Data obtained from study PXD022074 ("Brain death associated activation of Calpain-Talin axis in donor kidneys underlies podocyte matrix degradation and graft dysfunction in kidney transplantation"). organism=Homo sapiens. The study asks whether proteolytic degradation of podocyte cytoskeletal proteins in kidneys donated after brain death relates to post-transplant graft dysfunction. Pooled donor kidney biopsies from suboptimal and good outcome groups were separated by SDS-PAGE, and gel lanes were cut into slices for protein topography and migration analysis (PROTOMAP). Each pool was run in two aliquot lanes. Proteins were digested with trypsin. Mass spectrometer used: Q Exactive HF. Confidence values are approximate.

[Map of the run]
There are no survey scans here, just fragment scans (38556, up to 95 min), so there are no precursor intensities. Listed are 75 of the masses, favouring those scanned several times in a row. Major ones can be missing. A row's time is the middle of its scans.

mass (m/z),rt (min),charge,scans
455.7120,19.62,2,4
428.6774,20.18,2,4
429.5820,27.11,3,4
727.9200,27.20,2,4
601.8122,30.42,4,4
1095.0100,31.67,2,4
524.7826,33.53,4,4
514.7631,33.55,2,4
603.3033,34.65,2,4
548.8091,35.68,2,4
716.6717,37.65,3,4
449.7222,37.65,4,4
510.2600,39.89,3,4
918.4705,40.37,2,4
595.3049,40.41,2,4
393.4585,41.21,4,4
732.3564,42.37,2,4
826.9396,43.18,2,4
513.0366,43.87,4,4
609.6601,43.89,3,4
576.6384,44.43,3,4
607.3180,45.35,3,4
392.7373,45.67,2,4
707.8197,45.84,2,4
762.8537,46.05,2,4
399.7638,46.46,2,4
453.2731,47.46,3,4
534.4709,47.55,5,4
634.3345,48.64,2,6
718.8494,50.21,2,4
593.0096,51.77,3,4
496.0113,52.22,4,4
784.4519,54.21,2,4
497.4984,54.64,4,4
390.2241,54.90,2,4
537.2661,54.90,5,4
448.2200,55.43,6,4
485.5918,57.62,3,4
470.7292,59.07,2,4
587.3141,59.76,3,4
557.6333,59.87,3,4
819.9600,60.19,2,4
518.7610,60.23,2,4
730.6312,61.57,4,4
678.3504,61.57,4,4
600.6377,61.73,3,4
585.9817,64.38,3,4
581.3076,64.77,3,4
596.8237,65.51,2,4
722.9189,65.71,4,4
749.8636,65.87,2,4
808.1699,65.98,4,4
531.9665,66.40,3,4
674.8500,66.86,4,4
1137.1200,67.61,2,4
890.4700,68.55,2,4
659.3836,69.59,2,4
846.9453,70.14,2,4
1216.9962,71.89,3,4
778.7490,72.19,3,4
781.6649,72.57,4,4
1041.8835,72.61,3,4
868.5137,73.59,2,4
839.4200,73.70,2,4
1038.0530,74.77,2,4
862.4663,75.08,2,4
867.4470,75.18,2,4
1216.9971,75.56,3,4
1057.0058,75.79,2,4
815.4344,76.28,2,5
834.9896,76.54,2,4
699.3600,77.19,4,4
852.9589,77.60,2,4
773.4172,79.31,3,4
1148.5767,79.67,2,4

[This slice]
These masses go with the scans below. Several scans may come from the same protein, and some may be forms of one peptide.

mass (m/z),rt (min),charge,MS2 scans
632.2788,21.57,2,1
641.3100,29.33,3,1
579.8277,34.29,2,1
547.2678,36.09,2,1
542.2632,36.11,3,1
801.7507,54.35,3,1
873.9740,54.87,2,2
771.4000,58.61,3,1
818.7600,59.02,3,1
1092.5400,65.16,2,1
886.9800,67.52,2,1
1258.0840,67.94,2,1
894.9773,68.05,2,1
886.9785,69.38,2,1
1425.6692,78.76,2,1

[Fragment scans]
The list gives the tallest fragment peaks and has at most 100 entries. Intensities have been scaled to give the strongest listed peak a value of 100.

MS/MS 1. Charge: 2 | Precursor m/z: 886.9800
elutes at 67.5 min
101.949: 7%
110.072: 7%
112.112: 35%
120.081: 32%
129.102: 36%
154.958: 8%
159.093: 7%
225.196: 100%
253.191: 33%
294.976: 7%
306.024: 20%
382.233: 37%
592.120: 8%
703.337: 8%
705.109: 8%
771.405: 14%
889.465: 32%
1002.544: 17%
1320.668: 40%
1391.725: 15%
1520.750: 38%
Fragment matches:
112.112	a1
120.081	imm F
129.102	y1-18
225.196	a2
253.191	b2
382.233	b3
771.405	b7
889.465	y7
1002.544	y8
1320.668	y11
1391.725	y12
1520.750	y13
Candidate: [+26.0157]-LLEAGNFIC[+57.0215]QALNRK
Posterior probability: 35%

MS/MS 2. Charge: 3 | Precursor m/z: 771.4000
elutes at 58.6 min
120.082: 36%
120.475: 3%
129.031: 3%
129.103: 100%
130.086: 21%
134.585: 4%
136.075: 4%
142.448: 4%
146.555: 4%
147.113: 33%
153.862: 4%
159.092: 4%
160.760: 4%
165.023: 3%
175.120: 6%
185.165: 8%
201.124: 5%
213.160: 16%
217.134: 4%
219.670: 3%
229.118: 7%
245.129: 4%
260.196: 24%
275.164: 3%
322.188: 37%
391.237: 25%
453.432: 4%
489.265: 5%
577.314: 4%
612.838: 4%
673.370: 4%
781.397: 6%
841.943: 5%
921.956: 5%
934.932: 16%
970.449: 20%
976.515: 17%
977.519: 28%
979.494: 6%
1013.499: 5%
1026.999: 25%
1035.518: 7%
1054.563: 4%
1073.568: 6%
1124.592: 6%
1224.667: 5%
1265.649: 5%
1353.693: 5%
Fragment matches:
120.082	imm F
129.103	y1-18
130.086	y1-17
147.113	y1
260.196	y2
612.838	y10(2+)
841.943	y14(2+)
921.956	y15(2+)
934.932	b15(2+)
970.449	b16(2+)
1026.999	b17(2+)
1035.518	y17(2+)
1224.667	y10
1353.693	y11
Candidate: KNINC[+57.0215]SIEESFQRFDAILK
Posterior probability: 90%

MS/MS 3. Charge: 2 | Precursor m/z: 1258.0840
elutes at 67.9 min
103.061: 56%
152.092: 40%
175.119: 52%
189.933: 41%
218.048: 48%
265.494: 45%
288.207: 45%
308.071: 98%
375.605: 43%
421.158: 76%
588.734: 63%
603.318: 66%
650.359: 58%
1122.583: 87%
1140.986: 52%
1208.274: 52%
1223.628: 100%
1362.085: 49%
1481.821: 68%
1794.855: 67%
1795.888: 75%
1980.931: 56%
Fragment matches:
175.119	y1
288.207	y2
308.071	b2
421.158	b3
650.359	y5
1122.583	y9
1223.628	y10
1794.855	y16
1980.931	y18
Candidate: M[+15.9949]C[+57.0215]INSVGNGDIDTPFEVSQFLR
Posterior probability: 90%

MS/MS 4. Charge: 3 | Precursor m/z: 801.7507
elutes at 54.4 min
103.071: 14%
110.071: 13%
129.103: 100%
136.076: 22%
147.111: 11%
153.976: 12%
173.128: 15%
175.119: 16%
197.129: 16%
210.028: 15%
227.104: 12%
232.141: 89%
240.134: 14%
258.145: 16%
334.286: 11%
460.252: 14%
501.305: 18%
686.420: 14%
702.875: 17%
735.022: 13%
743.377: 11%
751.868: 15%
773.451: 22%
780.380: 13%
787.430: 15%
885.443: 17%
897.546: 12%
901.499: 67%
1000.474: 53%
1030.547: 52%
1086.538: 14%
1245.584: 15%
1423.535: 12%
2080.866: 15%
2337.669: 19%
Fragment matches:
175.119	y1
232.141	y2
240.134	internal KE-18
258.145	internal KE
460.252	y4
686.420	y6
751.868	b13(2+)
773.451	y7
780.380	b14(2+)
885.443	b7
901.499	y9
1000.474	b8
1030.547	y10
1086.538	b20(2+)
1245.584	b11
Candidate: ERVC[+57.0215]NLIDSGTKEGASILLDGR
Posterior probability: 99%

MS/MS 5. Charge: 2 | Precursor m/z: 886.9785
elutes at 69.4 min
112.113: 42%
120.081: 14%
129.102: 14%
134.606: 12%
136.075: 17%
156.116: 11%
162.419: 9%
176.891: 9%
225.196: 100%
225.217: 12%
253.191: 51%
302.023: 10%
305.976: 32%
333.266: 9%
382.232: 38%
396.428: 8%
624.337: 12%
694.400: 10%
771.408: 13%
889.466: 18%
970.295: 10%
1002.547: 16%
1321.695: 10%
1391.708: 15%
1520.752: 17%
Fragment matches:
112.113	a1
120.081	imm F
129.102	y1-18
225.196	a2
253.191	b2
382.232	b3
624.337	b6
771.408	b7
889.466	y7
1002.547	y8
1391.708	y12
1520.752	y13
Candidate: [+26.0157]-LLEAGNFIC[+57.0215]QALNRK
Posterior probability: 40%

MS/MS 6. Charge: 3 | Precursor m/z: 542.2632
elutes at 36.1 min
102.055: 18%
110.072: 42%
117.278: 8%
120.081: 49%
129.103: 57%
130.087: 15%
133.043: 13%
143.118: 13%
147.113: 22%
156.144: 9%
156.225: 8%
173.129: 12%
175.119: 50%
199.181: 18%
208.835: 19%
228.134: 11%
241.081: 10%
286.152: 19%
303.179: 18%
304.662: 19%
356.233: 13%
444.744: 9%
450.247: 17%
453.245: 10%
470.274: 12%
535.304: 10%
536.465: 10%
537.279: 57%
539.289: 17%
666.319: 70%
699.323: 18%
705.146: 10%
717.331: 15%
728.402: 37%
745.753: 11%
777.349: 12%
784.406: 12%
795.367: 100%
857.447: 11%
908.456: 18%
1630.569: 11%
Fragment matches:
102.055	imm E
120.081	imm F
133.043	imm C(cam)
175.119	y1
228.134	internal NI
286.152	y2-17
303.179	y2
356.233	b3
450.247	y3
453.245	b4-17
470.274	b4
537.279	y4
666.319	y5
699.323	b6-18
717.331	b6
777.349	y6-18
795.367	y6
908.456	y7
Candidate: KNINC[+57.0215]SIEESFQR
Posterior probability: 99%

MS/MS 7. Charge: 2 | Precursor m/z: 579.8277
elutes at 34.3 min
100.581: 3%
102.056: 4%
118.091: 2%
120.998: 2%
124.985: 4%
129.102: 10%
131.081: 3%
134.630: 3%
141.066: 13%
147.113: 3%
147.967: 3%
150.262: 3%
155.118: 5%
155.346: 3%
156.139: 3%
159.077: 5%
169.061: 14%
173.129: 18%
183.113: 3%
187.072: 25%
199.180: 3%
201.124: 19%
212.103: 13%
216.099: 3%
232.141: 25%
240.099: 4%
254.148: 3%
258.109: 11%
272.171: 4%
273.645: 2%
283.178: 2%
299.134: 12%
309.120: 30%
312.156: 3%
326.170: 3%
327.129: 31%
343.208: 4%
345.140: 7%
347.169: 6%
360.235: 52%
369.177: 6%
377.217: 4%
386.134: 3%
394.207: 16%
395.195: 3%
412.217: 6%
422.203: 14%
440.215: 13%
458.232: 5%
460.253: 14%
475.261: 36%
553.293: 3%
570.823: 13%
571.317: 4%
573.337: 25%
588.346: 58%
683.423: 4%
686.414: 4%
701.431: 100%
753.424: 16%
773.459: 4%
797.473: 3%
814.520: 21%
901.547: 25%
Fragment matches:
102.056	a1
129.102	y1-18
147.113	y1
159.077	a2
169.061	b2-18
173.129	internal SI-28
183.113	internal SI-18
187.072	b2
201.124	internal SI
216.099	internal GAS
240.099	b3-18
258.109	b3
327.129	b4-18
343.208	y3-17
345.140	b4
360.235	y3
440.215	b5-18
458.232	b5
475.261	y4
553.293	b6-18
570.823	prec-18(2+)
588.346	y5
683.423	y6-18
701.431	y6
814.520	y7
901.547	y8
Candidate: EGASILLDGRK
Posterior probability: 99%

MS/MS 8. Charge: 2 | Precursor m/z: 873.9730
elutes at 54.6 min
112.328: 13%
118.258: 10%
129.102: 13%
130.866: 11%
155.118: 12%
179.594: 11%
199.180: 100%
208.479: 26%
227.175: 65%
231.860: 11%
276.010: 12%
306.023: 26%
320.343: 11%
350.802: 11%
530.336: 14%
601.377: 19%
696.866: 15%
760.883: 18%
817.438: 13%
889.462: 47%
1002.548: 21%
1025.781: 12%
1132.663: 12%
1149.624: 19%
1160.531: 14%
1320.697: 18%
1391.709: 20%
Fragment matches:
129.102	y1-18
199.180	a2
227.175	b2
530.336	y4
601.377	y5
760.883	y13(2+)
817.438	y14(2+)
889.462	y7
1002.548	y8
1149.624	y9
1320.697	y11
1391.709	y12
Candidate: LLEAGNFIC[+57.0215]QALNRK
Posterior probability: 99%

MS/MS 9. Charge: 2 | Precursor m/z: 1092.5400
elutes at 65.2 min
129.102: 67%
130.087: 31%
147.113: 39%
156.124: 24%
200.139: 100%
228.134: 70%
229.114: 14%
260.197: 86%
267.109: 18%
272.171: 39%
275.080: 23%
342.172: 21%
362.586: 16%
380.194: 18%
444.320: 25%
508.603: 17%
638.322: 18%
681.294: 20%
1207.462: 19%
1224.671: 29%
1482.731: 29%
Compared with scan 2, the neutral mass is about 128.11 Da lighter. The peaks in common include scan 2's y1, y2 and y10.
Fragment matches:
129.102	y1-18
130.087	y1-17
147.113	y1
200.139	a2
228.134	b2
260.197	y2
275.080	internal NC[+57.0215]
444.320	y4
1224.671	y10
Candidate: NINC[+57.0215]SIEESFQRFDAILK
Posterior probability: 90%

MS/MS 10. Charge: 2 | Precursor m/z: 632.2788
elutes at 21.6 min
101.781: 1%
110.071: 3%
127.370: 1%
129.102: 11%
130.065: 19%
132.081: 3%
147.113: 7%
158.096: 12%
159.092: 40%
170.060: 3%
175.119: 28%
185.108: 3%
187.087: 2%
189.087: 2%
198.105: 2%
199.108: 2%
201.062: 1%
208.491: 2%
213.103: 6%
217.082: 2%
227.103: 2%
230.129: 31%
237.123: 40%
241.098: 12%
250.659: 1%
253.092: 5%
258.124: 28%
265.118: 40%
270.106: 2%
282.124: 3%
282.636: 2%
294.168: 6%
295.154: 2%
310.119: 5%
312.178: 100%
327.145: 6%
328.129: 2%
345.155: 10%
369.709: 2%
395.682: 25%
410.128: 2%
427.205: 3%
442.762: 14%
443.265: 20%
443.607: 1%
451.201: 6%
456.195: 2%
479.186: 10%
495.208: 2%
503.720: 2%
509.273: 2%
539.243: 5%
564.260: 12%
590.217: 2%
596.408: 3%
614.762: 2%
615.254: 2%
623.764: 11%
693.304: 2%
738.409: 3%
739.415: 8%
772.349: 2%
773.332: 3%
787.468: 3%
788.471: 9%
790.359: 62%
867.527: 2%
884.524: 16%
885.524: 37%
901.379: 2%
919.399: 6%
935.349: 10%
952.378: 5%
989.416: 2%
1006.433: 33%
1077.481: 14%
Fragment matches:
110.071	imm H
159.092	imm W
175.119	y1
189.087	internal SE-28
199.108	internal EP-28
217.082	internal SE
227.103	internal EP
230.129	a2
253.092	internal HD
258.124	b2
294.168	y2-18
295.154	y2-17
312.178	y2
327.145	b3-18
345.155	b3
395.682	y6(2+)
427.205	y3
451.201	y7-18(2+)
479.186	internal PEHD
495.208	y8-17(2+)
503.720	y8(2+)
539.243	y9(2+)
564.260	y4
623.764	prec-17(2+)
693.304	y5
772.349	y6-18
773.332	y6-17
790.359	y6
919.399	y7
952.378	b8
989.416	y8-17
1006.433	y8
Candidate: WASEPEHDHR
Posterior probability: 99%

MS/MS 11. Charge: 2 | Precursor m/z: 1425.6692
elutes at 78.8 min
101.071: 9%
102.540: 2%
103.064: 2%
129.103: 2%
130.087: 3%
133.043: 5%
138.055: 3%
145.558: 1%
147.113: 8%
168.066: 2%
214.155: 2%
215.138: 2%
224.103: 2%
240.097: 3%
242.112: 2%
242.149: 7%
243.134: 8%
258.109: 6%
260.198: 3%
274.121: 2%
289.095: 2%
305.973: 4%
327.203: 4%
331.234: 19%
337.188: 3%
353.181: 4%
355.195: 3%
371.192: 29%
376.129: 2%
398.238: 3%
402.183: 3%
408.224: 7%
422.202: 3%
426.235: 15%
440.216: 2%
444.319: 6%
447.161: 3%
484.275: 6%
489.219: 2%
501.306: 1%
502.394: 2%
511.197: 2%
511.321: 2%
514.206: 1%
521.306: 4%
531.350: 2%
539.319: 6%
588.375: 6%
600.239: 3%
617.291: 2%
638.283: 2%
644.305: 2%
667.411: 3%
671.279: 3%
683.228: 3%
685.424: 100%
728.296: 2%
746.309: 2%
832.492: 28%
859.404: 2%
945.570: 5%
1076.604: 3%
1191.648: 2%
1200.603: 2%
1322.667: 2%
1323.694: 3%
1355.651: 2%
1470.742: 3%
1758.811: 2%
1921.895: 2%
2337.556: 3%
Fragment matches:
101.071	imm Q
129.103	y1-18
130.087	y1-17
133.043	imm C(cam)
147.113	y1
214.155	internal QL-28
215.138	a2
224.103	internal PGS-18
240.097	internal EQ-18
242.112	internal PGS
242.149	internal QL
243.134	b2
258.109	internal EQ
260.198	y2
274.121	internal LC[+57.0215]
289.095	internal C[+57.0215]Q
331.234	y3
353.181	b3-18
355.195	internal PGSI
371.192	b3
376.129	internal C[+57.0215]SGA
402.183	internal QLC[+57.0215]
426.235	internal PGSIA
444.319	y4
484.275	b4
531.350	y5
539.319	internal PGSIAL
588.375	y6
644.305	b5
667.411	y7-18
685.424	y7
832.492	y8
859.404	b8
945.570	y9
1076.604	y10
1191.648	y11
1322.667	y12
Candidate: IEQLC[+57.0215]SGAAYC[+57.0215]QFMDMLFPGSIALK
Posterior probability: 99%

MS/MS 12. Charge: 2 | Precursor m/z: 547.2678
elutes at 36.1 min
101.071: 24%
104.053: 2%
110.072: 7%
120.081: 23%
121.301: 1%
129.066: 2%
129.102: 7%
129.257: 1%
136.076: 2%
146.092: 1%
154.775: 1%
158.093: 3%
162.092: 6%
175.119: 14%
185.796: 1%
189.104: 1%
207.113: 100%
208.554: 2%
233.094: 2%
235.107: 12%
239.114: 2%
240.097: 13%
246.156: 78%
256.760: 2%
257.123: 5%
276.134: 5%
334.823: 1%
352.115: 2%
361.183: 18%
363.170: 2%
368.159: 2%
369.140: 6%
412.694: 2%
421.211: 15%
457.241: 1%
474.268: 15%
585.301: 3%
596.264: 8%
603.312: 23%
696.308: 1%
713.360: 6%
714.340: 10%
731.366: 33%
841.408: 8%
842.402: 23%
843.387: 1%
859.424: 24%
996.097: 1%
Fragment matches:
101.071	imm Q
120.081	imm F
158.093	y1-17
175.119	y1
207.113	a2
235.107	b2
246.156	y2
257.123	internal QQ
276.134	internal FQ
361.183	y3
363.170	b3
421.211	y7-18(2+)
457.241	y4-17
474.268	y4
585.301	y5-18
603.312	y5
713.360	y6-18
714.340	y6-17
731.366	y6
841.408	y7-18
842.402	y7-17
859.424	y7
Candidate: SFQQELDAR
Posterior probability: 99%

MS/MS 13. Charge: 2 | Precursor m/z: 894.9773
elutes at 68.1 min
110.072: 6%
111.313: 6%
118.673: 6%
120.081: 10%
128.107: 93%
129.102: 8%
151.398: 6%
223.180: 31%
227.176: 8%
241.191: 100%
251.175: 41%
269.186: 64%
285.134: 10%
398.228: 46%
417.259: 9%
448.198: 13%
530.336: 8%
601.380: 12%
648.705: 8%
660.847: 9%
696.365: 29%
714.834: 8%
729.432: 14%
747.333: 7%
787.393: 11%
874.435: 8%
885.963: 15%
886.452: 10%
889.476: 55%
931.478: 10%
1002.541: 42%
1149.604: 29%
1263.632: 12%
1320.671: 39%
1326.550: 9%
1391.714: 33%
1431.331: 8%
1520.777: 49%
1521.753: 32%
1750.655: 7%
Compared with scan 8, the neutral mass is about 42.01 Da heavier. Recurring here: that scan's y4, y5, y7, y8, y9, y11 and y12. Shifted by that mass: that scan's b2 to 269.186.
Fragment matches:
120.081	imm F
128.107	a1
129.102	y1-18
241.191	a2
251.175	b2-18
269.186	b2
398.228	b3
417.259	y3
530.336	y4
601.380	y5
660.847	y11(2+)
696.365	y12(2+)
729.432	y6
787.393	b7
885.963	prec-18(2+)
886.452	prec-17(2+)
889.476	y7
1002.541	y8
1149.604	y9
1320.671	y11
1391.714	y12
1520.777	y13
Candidate: [+42.0106]-LLEAGNFIC[+57.0215]QALNRK
Posterior probability: 80%

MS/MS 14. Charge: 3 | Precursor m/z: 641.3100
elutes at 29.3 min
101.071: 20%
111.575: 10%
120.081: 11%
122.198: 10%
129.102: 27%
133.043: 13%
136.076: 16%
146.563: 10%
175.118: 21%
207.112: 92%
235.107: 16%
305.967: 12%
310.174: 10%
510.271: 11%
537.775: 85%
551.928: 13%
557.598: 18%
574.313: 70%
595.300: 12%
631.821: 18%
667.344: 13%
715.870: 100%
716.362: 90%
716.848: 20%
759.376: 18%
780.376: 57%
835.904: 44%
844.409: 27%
Fragment matches:
101.071	imm Q
120.081	imm F
136.076	imm Y
175.118	y1
207.112	a2
235.107	b2
537.775	y8(2+)
780.376	y12(2+)
835.904	y13-17(2+)
844.409	y13(2+)
Candidate: SFQQELDARHDKYER
Posterior probability: 90%

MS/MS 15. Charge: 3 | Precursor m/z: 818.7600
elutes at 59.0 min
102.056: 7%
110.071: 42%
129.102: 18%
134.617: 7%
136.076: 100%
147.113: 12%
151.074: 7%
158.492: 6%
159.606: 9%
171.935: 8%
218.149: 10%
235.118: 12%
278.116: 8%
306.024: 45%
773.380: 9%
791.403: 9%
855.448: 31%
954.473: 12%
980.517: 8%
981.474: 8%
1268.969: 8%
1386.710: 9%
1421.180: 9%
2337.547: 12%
Fragment matches:
102.056	imm E
110.071	imm H
129.102	y1-18
136.076	imm Y
147.113	y1
218.149	y2
235.118	b2
278.116	internal YN
791.403	b7
954.473	b8
1386.710	y12
Candidate: HPVSLEQYLMEGSYNKVFLAK as its M+1 isotope
Posterior probability: 90%

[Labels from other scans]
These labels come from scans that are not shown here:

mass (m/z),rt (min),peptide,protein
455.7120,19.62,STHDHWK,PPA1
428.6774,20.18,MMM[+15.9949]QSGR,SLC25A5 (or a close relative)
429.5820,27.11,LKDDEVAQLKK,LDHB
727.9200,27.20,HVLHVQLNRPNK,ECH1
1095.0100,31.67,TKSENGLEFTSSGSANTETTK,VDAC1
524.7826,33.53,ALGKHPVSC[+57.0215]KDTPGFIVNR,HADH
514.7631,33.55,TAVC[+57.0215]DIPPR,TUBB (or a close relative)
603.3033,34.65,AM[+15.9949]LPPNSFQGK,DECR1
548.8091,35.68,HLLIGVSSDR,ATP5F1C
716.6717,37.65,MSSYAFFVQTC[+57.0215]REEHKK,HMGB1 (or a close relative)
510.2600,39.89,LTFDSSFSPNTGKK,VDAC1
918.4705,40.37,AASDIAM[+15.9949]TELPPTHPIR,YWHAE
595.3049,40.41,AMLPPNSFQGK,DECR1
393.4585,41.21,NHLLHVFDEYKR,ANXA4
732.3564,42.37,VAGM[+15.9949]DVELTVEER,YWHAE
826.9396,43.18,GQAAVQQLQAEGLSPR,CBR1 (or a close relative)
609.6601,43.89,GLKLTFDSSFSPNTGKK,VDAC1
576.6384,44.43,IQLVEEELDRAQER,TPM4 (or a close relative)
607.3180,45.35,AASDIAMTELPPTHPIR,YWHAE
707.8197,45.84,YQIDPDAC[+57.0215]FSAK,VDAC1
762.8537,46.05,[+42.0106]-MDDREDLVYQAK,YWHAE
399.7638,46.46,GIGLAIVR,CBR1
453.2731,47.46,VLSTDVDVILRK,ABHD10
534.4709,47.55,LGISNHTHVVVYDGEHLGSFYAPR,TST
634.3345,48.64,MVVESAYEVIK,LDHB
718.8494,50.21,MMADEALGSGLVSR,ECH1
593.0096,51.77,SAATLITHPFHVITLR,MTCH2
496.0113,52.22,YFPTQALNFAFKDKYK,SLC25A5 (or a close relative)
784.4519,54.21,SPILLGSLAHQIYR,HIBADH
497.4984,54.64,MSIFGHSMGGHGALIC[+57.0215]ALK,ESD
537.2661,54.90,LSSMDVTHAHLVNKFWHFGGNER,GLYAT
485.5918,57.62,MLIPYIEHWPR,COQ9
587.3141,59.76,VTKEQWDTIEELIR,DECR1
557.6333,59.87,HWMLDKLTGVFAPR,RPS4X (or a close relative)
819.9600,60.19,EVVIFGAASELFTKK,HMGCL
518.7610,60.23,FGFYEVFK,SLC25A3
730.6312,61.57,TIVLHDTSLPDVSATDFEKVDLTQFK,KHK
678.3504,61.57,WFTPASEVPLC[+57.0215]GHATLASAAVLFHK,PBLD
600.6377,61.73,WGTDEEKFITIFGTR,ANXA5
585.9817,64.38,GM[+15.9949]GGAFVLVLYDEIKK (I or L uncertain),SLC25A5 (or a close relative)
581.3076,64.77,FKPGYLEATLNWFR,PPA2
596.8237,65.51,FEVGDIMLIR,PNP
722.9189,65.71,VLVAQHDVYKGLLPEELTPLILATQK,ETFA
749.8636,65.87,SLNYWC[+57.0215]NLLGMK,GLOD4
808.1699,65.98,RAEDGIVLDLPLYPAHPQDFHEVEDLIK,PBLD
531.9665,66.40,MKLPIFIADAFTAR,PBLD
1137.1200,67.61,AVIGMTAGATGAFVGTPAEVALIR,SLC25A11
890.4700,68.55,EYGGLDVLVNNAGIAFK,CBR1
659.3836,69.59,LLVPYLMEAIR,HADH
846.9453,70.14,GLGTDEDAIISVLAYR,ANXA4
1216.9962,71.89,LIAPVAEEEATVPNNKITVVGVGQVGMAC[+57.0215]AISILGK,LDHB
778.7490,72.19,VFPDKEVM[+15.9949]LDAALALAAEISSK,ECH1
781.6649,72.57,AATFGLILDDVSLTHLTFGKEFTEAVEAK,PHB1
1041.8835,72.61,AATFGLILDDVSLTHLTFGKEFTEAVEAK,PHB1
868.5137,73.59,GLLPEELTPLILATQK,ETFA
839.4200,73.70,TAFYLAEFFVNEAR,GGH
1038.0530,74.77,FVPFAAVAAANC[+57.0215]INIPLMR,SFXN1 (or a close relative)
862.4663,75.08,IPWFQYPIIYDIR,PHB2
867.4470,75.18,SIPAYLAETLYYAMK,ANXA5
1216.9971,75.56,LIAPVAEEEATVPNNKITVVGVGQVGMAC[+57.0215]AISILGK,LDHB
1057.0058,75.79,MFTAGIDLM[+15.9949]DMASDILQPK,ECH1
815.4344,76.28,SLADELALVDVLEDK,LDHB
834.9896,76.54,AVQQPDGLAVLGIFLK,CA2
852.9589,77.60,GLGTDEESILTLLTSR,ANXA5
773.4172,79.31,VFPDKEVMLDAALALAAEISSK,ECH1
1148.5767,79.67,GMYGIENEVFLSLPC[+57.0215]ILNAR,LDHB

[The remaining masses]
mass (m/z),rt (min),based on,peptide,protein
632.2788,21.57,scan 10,WASEPEHDHR,CYC1
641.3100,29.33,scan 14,SFQQELDARHDKYER,TSNAX
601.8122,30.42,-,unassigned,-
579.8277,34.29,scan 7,EGASILLDGRK,ALDH6A1
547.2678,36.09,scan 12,SFQQELDAR,TSNAX
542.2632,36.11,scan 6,KNINC[+57.0215]SIEESFQR,HMGCL
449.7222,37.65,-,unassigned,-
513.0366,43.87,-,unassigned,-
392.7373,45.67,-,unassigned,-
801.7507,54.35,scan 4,ERVC[+57.0215]NLIDSGTKEGASILLDGR,ALDH6A1
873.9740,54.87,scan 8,LLEAGNFIC[+57.0215]QALNRK,HMGCL
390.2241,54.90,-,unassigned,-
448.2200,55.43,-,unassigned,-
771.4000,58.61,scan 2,KNINC[+57.0215]SIEESFQRFDAILK,HMGCL
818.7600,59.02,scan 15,HPVSLEQYLMEGSYNKVFLAK as its M+1 isotope,PSMD8
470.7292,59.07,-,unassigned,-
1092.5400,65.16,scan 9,NINC[+57.0215]SIEESFQRFDAILK,HMGCL
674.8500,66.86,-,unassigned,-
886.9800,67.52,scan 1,[+26.0157]-LLEAGNFIC[+57.0215]QALNRK (only a guess),"HMGCL, if the peptide is right"
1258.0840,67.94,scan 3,M[+15.9949]C[+57.0215]INSVGNGDIDTPFEVSQFLR,TSNAX
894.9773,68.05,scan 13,[+42.0106]-LLEAGNFIC[+57.0215]QALNRK (uncertain),"HMGCL, if the peptide is right"
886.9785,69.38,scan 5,[+26.0157]-LLEAGNFIC[+57.0215]QALNRK (only a guess),"HMGCL, if the peptide is right"
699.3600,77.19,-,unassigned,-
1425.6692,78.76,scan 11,IEQLC[+57.0215]SGAAYC[+57.0215]QFMDMLFPGSIALK,MAPRE1

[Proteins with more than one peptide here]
- Scans 2, 6, 8 and 9: 4 peptides of Hydroxymethylglutaryl-CoA lyase, mitochondrial (HMGCL, P35914). These scans cover residues 137-155 and 299-313 of its 325 residues. Scans 1, 5 and 13 may belong here too.
- Scans 3, 12 and 14: 3 peptides of Translin-associated protein X (TSNAX, Q99598). These scans cover residues 41-55 and 201-222 of its 290 residues.
- Scans 4 and 7: 2 peptides of Methylmalonate-semialdehyde/malonate-semialdehyde dehydrogenase [acylating], mitochondrial (ALDH6A1, Q02252). These scans cover residues 365-387 of its 535 residues.